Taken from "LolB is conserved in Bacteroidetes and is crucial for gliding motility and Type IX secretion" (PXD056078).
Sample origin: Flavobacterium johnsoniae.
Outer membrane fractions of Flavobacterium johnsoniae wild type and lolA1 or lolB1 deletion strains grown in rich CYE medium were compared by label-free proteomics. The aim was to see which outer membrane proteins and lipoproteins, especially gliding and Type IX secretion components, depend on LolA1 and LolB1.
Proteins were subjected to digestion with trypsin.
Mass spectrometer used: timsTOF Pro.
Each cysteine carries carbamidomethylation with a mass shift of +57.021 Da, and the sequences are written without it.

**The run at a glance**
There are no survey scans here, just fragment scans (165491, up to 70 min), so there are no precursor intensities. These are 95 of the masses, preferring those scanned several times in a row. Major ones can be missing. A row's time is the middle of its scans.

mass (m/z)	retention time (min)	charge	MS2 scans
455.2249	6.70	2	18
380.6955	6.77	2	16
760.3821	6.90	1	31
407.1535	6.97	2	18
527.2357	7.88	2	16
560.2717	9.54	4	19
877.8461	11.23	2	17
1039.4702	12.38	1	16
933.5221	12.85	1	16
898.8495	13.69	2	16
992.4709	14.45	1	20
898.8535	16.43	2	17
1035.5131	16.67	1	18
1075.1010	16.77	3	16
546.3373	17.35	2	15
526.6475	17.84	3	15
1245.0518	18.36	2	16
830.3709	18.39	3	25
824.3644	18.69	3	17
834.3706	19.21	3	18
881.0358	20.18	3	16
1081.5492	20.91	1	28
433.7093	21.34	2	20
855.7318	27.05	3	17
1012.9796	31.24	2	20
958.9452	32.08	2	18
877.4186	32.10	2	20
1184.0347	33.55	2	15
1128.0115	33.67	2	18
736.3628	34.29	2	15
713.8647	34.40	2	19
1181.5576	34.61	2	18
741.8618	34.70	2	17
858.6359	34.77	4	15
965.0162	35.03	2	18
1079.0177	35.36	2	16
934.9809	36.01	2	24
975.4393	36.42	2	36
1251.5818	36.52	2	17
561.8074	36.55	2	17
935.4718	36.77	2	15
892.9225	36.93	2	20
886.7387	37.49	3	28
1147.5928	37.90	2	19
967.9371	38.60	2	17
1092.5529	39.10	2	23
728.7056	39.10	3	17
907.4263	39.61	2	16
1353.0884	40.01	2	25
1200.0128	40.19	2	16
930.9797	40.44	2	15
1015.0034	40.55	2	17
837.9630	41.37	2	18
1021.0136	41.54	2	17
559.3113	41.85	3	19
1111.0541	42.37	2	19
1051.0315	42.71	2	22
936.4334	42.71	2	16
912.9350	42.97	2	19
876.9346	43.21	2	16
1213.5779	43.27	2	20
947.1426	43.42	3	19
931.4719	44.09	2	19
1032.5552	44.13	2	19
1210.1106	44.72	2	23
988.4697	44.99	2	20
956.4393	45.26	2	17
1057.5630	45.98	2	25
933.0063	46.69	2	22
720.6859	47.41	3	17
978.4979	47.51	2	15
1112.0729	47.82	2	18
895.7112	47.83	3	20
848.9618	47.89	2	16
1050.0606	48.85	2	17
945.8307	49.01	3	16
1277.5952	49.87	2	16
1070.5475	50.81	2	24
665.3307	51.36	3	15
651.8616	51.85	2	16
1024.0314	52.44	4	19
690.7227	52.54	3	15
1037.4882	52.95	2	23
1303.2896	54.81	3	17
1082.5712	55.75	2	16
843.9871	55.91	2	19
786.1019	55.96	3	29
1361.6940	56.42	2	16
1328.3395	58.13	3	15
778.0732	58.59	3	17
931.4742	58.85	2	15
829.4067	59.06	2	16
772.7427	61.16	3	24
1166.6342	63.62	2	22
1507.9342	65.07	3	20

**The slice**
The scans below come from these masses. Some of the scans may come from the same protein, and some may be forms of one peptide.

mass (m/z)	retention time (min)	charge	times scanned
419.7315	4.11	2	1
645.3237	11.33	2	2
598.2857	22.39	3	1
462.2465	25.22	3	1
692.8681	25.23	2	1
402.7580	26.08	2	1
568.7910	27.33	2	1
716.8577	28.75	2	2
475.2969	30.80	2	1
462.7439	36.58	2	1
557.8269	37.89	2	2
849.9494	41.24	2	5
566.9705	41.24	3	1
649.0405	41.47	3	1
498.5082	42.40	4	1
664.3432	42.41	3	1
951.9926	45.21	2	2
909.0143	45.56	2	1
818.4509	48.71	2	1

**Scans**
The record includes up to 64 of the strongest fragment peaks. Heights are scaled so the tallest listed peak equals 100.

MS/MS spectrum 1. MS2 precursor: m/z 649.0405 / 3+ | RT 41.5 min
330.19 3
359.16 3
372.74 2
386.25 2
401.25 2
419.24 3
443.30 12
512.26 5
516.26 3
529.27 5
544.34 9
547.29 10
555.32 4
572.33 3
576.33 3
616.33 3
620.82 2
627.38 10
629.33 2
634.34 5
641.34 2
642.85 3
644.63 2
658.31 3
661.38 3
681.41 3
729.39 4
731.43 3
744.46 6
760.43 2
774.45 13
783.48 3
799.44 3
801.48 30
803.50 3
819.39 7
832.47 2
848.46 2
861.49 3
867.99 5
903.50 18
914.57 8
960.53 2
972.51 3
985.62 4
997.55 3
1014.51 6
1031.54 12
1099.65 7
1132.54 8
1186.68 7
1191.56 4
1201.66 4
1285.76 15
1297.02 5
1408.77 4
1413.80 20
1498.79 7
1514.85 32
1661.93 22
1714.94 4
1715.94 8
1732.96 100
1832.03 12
Marked peaks: y7++ at 372.74 | y8++ at 401.25 | y4 at 443.30 | y5 at 544.34 | y7 at 744.46 | y8-H2O at 783.48 | y8 at 801.48 | y9 at 914.57 | b9 at 960.53 | y10 at 985.62 | b10-NH3 at 1014.51 | b10 at 1031.54 | y11 at 1099.65 | y12 at 1186.68 | b12 at 1201.66 | y13 at 1285.76 | y14 at 1413.80 | y15 at 1514.85 | y16 at 1661.93 | y17-H2O at 1714.94 | y17-NH3 at 1715.94 | y17 at 1732.96 | y18 at 1832.03
Sequences that fit:
1. LVAFTQVSNALGTVTPAKK (99%)
Protein: cysteine desulfurase (Fjoh_4655, A5FAW9)

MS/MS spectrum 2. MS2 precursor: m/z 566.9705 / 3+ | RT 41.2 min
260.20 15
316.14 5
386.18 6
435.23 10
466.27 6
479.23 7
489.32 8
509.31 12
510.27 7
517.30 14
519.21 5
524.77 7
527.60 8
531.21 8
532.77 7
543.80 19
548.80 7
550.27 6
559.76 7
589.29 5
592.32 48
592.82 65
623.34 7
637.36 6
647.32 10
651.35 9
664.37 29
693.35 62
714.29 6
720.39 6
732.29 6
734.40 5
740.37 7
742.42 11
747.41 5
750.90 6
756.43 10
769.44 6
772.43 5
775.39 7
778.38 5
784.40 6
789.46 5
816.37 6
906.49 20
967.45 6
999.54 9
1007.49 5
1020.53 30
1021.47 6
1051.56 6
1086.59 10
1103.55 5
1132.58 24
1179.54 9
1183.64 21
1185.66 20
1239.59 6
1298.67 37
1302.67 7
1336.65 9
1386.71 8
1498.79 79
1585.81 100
Marked peaks: y2 at 260.20 | y9++ at 543.80 | y10++ at 592.32 | y10++ M+1 at 592.82 | y12++ at 693.35 | y6 at 756.43 | y14-H2O++ at 784.40 | y9 at 1086.59 | y10 at 1183.64 | y11 at 1298.67 | y13 at 1498.79 | y14 at 1585.81
Sequences that fit:
1. LSISDPSDKTFTFLK (99%)
Protein: Lipoprotein (SAMN05444388_105123, A0A1M5NTY1)

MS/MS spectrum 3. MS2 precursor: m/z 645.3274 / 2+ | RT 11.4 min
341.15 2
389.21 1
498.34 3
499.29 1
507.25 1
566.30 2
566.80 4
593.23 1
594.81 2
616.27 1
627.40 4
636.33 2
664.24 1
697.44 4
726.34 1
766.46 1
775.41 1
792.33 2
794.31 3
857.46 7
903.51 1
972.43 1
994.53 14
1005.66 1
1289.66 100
Marked peaks: y4 at 498.34 | y9++ at 566.30 | b5 at 593.23 | y10++ at 594.81 | p-H2O++ at 636.33 | y6 at 697.44 | b7 at 792.33 | y7 at 857.46 | y8 at 994.53 | p at 1289.66
Sequences that fit:
1. TGHHCAQPILR (99%)
Protein: cysteine desulfurase (Fjoh_4655, A5FAW9)

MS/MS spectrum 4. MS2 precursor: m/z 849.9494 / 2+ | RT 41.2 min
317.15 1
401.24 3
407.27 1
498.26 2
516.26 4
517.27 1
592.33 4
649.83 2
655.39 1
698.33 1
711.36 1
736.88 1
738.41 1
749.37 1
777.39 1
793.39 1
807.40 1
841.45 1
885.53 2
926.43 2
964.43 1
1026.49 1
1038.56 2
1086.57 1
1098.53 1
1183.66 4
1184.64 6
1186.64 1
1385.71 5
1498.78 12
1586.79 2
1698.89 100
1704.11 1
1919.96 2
The same neutral mass as scan 2, in a different charge state and at about the same time. The peaks in common include scan 2's y9, y10, y10++ and y13.
Marked peaks: b4 at 401.24 | y3 at 407.27 | b5-H2O at 498.26 | b5 at 516.26 | y10++ at 592.33 | y11++ at 649.83 | y5 at 655.39 | b13-H2O++ at 711.36 | y6-H2O at 738.41 | p-NH3++ at 841.45 | b9-NH3 at 926.43 | b10-H2O at 1026.49 | y9 at 1086.57 | y10 at 1183.66 | y12 at 1385.71 | y13 at 1498.78 | p at 1698.89
Sequences that fit:
1. LSISDPSDKTFTFLK (99%)
Protein: Lipoprotein (SAMN05444388_105123, A0A1M5NTY1)

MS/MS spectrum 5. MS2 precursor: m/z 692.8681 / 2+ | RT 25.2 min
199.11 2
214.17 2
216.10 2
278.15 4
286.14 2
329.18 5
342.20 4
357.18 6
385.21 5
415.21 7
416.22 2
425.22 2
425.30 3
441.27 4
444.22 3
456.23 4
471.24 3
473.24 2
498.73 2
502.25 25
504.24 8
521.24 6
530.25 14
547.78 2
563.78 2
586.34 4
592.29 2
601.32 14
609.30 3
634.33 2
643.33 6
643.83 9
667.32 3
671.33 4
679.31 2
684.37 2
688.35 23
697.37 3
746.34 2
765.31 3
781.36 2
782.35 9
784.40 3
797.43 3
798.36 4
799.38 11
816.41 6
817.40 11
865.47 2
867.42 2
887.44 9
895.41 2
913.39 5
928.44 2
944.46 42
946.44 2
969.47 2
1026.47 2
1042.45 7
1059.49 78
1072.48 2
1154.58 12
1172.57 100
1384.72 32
Marked peaks: y2 at 278.15 | internal-IDG at 286.14 | internal-LID at 342.20 | internal-IDGA at 357.18 | y3 at 415.21 | b4 at 441.27 | y8++ at 444.22 | y4 at 502.25 | y10-H2O++ at 521.24 | y10++ at 530.25 | y5 at 601.32 | y12-H2O++ at 634.33 | y12++ at 643.33 | y6-NH3 at 671.33 | y6 at 688.35 | y7-NH3 at 799.38 | y7 at 816.41 | b9-H2O at 865.47 | y8 at 887.44 | y9 at 944.46 | y10-NH3 at 1042.45 | y10 at 1059.49 | y11-H2O at 1154.58 | y11 at 1172.57 | p at 1384.72
Sequences that fit:
1. VLIDGAQSVSHMK (99%)
Protein: cysteine desulfurase (Fjoh_4655, A5FAW9)

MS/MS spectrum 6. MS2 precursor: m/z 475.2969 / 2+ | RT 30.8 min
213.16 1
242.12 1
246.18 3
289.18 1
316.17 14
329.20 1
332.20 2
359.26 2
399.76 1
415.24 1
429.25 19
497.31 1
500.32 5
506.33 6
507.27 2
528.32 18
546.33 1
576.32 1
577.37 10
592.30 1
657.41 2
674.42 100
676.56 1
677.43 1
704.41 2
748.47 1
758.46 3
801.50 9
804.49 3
Marked peaks: y2 at 246.18 | internal-PAF at 316.17 | y6-NH3++ at 329.20 | internal-AFL at 332.20 | y3 at 359.26 | internal-PAFL at 429.25 | y4 at 506.33 | internal-PAFLV at 528.32 | y5 at 577.37 | y6 at 674.42 | b6 at 704.41
Sequences that fit:
1. FKPAFLVK (99%)
Protein: Type IX secretion system membrane protein, PorP/SprF family (SAMN05444388_10499, A0A1M5M9Y4)

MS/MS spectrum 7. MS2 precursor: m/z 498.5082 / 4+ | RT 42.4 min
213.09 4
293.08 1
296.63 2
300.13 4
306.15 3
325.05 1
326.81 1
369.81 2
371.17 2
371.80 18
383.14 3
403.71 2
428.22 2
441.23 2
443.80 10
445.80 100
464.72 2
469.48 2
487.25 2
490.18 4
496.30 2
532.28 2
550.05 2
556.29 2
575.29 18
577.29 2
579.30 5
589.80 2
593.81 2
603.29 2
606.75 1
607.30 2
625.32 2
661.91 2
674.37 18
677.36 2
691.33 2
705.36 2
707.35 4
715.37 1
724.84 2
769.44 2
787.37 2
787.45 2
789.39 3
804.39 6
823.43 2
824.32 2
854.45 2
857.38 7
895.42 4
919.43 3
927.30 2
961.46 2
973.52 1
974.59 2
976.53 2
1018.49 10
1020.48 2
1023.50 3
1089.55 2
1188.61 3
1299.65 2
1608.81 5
Marked peaks: b7++ at 403.71 | y4 at 428.22 | y5 at 575.29 | b5 at 579.30 | y6 at 674.37 | y7-H2O at 769.44 | y7 at 787.45 | b7-NH3 at 789.39 | y8 at 973.52 | b9 at 1018.49 | y11 at 1299.65
Sequences that fit:
1. VDVQHLNPDWLVFSGHK (99%)
Protein: cysteine desulfurase (Fjoh_4655, A5FAW9)

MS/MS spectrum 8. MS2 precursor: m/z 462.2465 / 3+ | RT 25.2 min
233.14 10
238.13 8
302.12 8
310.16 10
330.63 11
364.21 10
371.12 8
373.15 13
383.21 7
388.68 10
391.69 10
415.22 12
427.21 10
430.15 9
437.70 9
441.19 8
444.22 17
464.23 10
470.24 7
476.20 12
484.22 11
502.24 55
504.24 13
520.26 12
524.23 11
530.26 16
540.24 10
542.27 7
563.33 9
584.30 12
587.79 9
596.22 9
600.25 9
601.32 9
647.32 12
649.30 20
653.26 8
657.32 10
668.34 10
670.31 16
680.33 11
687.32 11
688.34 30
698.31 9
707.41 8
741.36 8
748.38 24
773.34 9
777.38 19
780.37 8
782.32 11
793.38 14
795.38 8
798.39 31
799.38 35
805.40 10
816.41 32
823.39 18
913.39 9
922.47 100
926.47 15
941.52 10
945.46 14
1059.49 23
Same neutral mass as scan 5, in a different charge state and at about the same time. Shared peaks include scan 5's y3, y4, y5, y6, y7, y8++, y10 and y10++.
Marked peaks: y3 at 415.22 | y8++ at 444.22 | y4-H2O at 484.22 | y4 at 502.24 | y10++ at 530.26 | y5 at 601.32 | y6 at 688.34 | y7-H2O at 798.39 | y7-NH3 at 799.38 | y7 at 816.41 | y9-H2O at 926.47 | y10 at 1059.49
Sequences that fit:
1. VLIDGAQSVSHMK (99%)
Protein: cysteine desulfurase (Fjoh_4655, A5FAW9)

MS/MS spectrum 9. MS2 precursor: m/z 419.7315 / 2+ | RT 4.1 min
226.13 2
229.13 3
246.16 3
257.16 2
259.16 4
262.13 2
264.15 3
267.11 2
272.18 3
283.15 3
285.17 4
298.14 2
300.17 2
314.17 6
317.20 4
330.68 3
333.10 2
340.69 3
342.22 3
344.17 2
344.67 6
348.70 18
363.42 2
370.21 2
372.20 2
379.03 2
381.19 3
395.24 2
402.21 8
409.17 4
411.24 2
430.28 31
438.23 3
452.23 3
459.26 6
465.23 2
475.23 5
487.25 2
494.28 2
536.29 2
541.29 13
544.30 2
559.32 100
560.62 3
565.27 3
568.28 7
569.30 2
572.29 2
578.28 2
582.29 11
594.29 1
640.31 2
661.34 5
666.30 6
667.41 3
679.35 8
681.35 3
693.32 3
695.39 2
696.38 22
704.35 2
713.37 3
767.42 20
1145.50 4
Marked peaks: y2-NH3 at 229.13 | y2 at 246.16 | b3-H2O at 262.13 | internal-HE at 267.11 | y3-NH3 at 300.17 | internal-ELA at 314.17 | y3 at 317.20 | y6++ at 348.70 | y4 at 430.28 | y5 at 559.32 | y6-NH3 at 679.35 | y6 at 696.38 | y7 at 767.42
Sequences that fit:
1. AAHELAAR (99%)
Protein: cysteine desulfurase (Fjoh_4655, A5FAW9)

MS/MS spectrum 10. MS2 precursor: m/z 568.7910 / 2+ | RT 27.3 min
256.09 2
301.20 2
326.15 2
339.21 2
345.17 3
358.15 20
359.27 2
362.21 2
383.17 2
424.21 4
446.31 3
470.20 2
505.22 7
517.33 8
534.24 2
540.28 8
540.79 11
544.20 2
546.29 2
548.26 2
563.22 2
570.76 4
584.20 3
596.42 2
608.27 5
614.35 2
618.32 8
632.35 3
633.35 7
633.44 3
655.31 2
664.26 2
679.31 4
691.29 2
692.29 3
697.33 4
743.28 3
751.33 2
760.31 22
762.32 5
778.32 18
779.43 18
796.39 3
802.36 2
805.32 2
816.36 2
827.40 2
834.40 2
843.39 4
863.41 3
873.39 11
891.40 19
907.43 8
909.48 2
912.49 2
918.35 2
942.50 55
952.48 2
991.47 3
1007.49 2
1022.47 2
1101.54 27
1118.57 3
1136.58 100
Marked peaks: b3 at 358.15 | y3 at 359.27 | b4 at 505.22 | y5 at 517.33 | y9++ at 540.28 | y9++ M+1 at 540.79 | y6-H2O at 614.35 | y6 at 632.35 | b6 at 691.29 | b7-H2O at 760.31 | b7 at 778.32 | y7 at 779.43 | a8 at 863.41 | b8-H2O at 873.39 | b8 at 891.40 | y8 at 942.50 | p at 1136.58
Sequences that fit:
1. GHYFDASLVK (99%)
Protein: cysteine desulfurase (Fjoh_4655, A5FAW9)

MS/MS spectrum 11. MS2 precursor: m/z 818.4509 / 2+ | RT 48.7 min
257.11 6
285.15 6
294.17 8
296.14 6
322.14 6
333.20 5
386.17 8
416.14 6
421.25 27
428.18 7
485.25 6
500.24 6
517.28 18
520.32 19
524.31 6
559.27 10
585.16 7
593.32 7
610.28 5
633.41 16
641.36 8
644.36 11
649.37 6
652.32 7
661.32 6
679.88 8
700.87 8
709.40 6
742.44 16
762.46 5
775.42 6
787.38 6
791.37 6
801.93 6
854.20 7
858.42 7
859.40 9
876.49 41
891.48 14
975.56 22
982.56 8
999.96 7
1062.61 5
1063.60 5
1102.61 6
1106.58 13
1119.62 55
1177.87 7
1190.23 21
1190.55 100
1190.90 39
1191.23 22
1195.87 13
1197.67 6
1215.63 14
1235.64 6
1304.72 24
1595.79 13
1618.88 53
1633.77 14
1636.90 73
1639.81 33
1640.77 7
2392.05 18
Marked peaks: b5 at 517.28 | y4 at 520.32 | y5 at 633.41 | b7 at 661.32 | y13-NH3++ at 700.87 | y13++ at 709.40 | y6 at 762.46 | y7 at 876.49 | y8 at 975.56 | y9 at 1062.61 | y9 M+1 at 1063.60 | y10-NH3 at 1102.61 | y10 at 1119.62 | b12 at 1215.63 | y12 at 1304.72
Sequences that fit:
1. AFLNAGSVNEIVFVR (99%)
Protein: cysteine desulfurase (Fjoh_4655, A5FAW9)

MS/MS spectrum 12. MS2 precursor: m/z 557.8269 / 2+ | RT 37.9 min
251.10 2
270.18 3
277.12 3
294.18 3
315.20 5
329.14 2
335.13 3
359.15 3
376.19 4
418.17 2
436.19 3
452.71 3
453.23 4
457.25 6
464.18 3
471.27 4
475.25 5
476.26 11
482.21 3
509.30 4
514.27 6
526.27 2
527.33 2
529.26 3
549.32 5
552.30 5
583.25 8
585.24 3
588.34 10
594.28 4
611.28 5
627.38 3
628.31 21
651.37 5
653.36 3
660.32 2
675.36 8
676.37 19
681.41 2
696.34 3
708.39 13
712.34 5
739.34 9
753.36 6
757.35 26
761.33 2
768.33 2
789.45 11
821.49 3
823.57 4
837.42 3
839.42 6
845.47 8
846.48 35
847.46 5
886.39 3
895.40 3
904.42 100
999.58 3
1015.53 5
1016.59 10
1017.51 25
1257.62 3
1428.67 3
Marked peaks: b3 at 270.18 | y3 at 376.19 | y4-H2O at 457.25 | y9-NH3++ at 471.27 | y4 at 475.25 | b6 at 527.33 | p-NH3++ at 549.32 | y5 at 588.34 | y6 at 675.36 | y8 at 845.47
Sequences that fit:
1. VGLGLSIVNDK (90%)
Protein: Type IX secretion system membrane protein, PorP/SprF family (SAMN05444388_10499, A0A1M5M9Y4)

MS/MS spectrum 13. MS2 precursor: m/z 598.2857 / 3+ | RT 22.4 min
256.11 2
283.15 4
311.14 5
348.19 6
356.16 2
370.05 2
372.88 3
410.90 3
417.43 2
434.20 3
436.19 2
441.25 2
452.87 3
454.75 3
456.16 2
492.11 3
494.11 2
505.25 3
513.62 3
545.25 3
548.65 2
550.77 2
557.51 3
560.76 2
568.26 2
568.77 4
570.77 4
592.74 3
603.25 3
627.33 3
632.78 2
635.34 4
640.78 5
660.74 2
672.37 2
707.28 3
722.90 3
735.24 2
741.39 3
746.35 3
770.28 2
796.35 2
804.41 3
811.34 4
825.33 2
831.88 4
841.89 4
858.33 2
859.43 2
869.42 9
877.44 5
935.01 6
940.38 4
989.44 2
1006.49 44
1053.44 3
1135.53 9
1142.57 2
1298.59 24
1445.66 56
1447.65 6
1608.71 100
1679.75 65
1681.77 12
Marked peaks: internal-YF at 311.14 | b3 at 348.19 | y9++ at 568.26 | internal-YFYE at 603.25 | y10-H2O++ at 640.78 | y12-NH3++ at 796.35 | y13-NH3++ at 831.88 | y7 at 869.42 | y8-NH3 at 989.44 | y8 at 1006.49 | y9 at 1135.53 | y10 at 1298.59 | y11 at 1445.66 | y12 at 1608.71 | y13 at 1679.75
Sequences that fit:
1. IAYFYEHENSNIHR (99%)
Protein: cysteine desulfurase (Fjoh_4655, A5FAW9)

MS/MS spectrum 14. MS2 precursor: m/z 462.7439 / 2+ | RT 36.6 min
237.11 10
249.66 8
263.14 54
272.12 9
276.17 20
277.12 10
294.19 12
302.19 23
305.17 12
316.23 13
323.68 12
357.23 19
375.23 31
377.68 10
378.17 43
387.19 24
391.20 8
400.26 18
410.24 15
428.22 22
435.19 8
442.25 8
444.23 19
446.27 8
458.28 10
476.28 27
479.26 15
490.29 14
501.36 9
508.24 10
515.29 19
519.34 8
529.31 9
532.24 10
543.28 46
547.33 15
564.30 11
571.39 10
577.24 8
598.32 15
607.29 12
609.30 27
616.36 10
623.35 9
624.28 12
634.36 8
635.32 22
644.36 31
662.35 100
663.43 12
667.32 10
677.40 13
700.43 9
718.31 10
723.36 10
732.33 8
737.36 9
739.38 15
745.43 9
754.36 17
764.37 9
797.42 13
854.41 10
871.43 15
Marked peaks: y2 at 263.14 | b2 at 276.17 | b3-H2O at 357.23 | b3 at 375.23 | y3 at 378.17 | internal-VTAD at 387.19 | internal-KVTA at 400.26 | b4-H2O at 458.28 | b4 at 476.28 | b5-H2O at 529.31 | y5-H2O at 532.24 | b5 at 547.33 | b6 at 662.35
Sequences that fit:
1. FKVTADPF (99%)
Protein: Lipoprotein (SAMN05444388_105123, A0A1M5NTY1)

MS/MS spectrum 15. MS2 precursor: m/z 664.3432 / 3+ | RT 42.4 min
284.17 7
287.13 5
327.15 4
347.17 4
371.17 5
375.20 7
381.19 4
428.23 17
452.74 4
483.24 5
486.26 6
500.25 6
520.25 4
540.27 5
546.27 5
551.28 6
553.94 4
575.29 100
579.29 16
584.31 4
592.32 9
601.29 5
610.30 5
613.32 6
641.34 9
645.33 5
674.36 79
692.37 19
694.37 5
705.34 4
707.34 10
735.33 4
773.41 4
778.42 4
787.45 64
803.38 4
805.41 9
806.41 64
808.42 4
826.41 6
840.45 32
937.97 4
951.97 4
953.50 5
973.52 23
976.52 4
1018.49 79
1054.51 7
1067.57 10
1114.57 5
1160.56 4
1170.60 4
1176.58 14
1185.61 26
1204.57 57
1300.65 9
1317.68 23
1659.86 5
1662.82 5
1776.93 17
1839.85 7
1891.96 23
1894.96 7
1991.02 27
Same neutral mass as scan 7, at another charge and at about the same time. Recurring here: that scan's b5, b9, y4, y5, y6, y7 and y8.
Marked peaks: y4 at 428.23 | y5 at 575.29 | b5 at 579.29 | y6 at 674.36 | b6 at 692.37 | a7 at 778.42 | y7 at 787.45 | b7 at 806.41 | y16-NH3++ at 937.97 | y8 at 973.52 | b9 at 1018.49 | a10 at 1176.58 | y10 at 1185.61 | b10 at 1204.57 | b11-NH3 at 1300.65 | y15 at 1776.93 | y16 at 1891.96 | p at 1991.02
Sequences that fit:
1. VDVQHLNPDWLVFSGHK (99%)
Protein: cysteine desulfurase (Fjoh_4655, A5FAW9)

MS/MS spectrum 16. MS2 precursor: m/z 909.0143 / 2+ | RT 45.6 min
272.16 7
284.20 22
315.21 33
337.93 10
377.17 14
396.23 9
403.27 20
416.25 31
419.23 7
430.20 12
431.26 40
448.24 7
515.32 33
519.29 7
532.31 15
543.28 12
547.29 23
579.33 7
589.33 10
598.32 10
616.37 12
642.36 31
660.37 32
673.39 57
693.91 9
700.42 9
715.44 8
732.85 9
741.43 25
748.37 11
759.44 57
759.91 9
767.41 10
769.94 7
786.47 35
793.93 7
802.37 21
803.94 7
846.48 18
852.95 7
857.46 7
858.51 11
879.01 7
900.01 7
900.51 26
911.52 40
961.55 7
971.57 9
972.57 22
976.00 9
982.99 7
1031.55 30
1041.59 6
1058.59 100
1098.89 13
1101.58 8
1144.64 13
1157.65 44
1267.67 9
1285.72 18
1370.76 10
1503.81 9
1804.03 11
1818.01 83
Compared with scan 1, this peptide measures about 128.09 Da lighter. The peaks in common include scan 1's b10. Moved by the same mass: scan 1's y4 to 315.21 (y3 here), y5 to 416.25 (y4 here), y7 to 616.37 (y6 here), y8 to 673.39 (y7 here), y9 to 786.47 (y8 here).
Marked peaks: internal-LGT at 272.16 | b3 at 284.20 | y3 at 315.21 | a4 at 403.27 | y4 at 416.25 | b4 at 431.26 | y5 at 515.32 | b5 at 532.31 | y12++ at 579.33 | y6 at 616.37 | b6-H2O at 642.36 | b6 at 660.37 | y7 at 673.39 | b7-H2O at 741.43 | b7 at 759.44 | y15++ at 767.41 | y8 at 786.47 | y16-H2O++ at 793.93 | b8 at 846.48 | p-H2O++ at 900.01 | p-NH3++ at 900.51 | y10 at 971.57 | b10 at 1031.55 | y11 at 1058.59 | b11 at 1144.64 | y12 at 1157.65 | y13 at 1285.72
Sequences that fit:
1. LVAFTQVSNALGTVTPAK (99%)
Protein: cysteine desulfurase (Fjoh_4655, A5FAW9)

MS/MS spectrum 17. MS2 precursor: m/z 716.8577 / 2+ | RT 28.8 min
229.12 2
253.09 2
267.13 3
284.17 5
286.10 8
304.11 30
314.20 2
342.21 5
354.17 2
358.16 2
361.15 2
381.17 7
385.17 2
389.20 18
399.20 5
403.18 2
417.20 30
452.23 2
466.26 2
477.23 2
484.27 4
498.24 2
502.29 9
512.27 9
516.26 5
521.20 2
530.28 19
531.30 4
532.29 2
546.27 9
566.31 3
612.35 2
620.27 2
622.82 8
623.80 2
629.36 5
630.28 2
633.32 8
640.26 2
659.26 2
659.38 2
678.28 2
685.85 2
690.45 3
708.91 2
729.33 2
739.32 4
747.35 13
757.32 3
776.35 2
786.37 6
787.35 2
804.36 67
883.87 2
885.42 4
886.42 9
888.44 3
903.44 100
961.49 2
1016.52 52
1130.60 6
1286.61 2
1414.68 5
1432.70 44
Marked peaks: internal-DI at 229.12 | internal-DH at 253.09 | y2 at 284.17 | b3-H2O at 286.10 | b3 at 304.11 | a4 at 389.20 | y3 at 399.20 | b4 at 417.20 | y8++ at 452.23 | a5 at 502.29 | b5-H2O at 512.27 | b5 at 530.28 | y4 at 546.27 | y11++ at 622.82 | b6 at 629.36 | y6-H2O at 729.33 | y6 at 747.35 | y7-H2O at 786.37 | y7 at 804.36 | y8-H2O at 885.42 | y8-NH3 at 886.42 | y8 at 903.44 | y9 at 1016.52 | b12 at 1286.61
Sequences that fit:
1. STDIIVGNSFDHK (50%)
2. STDLIVGNSFDHK (50%)
I/L variants: identical fragment masses.
Protein: cysteine desulfurase (Fjoh_4655, A5FAW9)

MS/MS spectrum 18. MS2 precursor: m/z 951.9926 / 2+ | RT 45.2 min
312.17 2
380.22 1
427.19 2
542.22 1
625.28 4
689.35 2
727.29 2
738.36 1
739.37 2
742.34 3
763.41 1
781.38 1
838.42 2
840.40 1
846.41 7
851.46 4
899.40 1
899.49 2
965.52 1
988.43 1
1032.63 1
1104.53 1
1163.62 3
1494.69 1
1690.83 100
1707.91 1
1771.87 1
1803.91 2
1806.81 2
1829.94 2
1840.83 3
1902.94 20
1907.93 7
Marked peaks: y5 at 625.28 | y6 at 738.36 | y7 at 851.46 | y13 at 1494.69 | y15 at 1690.83 | y16 at 1803.91
Sequences that fit:
1. VIPVDDDGQILLDEYAK (90%)
Protein: cysteine desulfurase (Fjoh_4655, A5FAW9)

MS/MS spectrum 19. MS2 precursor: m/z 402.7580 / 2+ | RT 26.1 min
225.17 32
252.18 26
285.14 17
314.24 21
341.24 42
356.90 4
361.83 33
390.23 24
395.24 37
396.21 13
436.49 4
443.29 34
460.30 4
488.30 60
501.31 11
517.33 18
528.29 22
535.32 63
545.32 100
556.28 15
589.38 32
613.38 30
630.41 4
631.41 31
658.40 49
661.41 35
Marked peaks: b2-H2O at 252.18 | b3 at 341.24 | a4 at 460.30 | b4 at 488.30 | a5 at 517.33 | b5-NH3 at 528.29 | y5 at 535.32 | b5 at 545.32 | b6 at 658.40
Sequences that fit:
1. RLAFGLK (95%)
Protein: Type IX secretion system membrane protein, PorP/SprF family (SAMN05444388_10499, A0A1M5M9Y4)

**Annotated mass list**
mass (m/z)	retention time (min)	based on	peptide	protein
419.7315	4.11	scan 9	AAHELAAR	cysteine desulfurase (A5FAW9)
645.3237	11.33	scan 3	TGHHCAQPILR	cysteine desulfurase (A5FAW9)
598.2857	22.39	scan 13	IAYFYEHENSNIHR	cysteine desulfurase (A5FAW9)
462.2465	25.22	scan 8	VLIDGAQSVSHMK	cysteine desulfurase (A5FAW9)
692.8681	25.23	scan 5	VLIDGAQSVSHMK	cysteine desulfurase (A5FAW9)
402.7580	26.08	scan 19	RLAFGLK	Type IX secretion system membrane protein, PorP/SprF family (A0A1M5M9Y4)
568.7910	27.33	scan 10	GHYFDASLVK	cysteine desulfurase (A5FAW9)
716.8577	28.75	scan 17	STDIIVGNSFDHK (I or L uncertain)	cysteine desulfurase (A5FAW9)
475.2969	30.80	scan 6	FKPAFLVK	Type IX secretion system membrane protein, PorP/SprF family (A0A1M5M9Y4)
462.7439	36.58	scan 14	FKVTADPF	Lipoprotein (A0A1M5NTY1)
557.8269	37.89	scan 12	VGLGLSIVNDK	Type IX secretion system membrane protein, PorP/SprF family (A0A1M5M9Y4)
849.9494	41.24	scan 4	LSISDPSDKTFTFLK	Lipoprotein (A0A1M5NTY1)
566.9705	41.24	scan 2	LSISDPSDKTFTFLK	Lipoprotein (A0A1M5NTY1)
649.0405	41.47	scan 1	LVAFTQVSNALGTVTPAKK	cysteine desulfurase (A5FAW9)
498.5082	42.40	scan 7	VDVQHLNPDWLVFSGHK	cysteine desulfurase (A5FAW9)
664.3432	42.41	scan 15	VDVQHLNPDWLVFSGHK	cysteine desulfurase (A5FAW9)
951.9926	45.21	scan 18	VIPVDDDGQILLDEYAK	cysteine desulfurase (A5FAW9)
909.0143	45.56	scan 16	LVAFTQVSNALGTVTPAK	cysteine desulfurase (A5FAW9)
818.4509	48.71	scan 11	AFLNAGSVNEIVFVR	cysteine desulfurase (A5FAW9)

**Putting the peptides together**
- Scans 1, 3, 5, 7, 8, 9, 10, 11, 13, 15, 16, 17 and 18: 11 peptides of cysteine desulfurase (Fjoh_4655, A5FAW9). These scans cover residues 219-231, 238-247, 281-302, 316-330, 381-397, 405-423, 435-464 and 598-608 of its 644 residues.
- Scans 2, 4 and 14: 2 peptides of Lipoprotein (SAMN05444388_105123, A0A1M5NTY1). These scans cover residues 83-97 and 168-175 of its 175 residues.
- Scans 6, 12 and 19: 3 peptides of Type IX secretion system membrane protein, PorP/SprF family (SAMN05444388_10499, A0A1M5M9Y4). These scans cover residues 85-95, 119-125 and 216-223 of its 310 residues.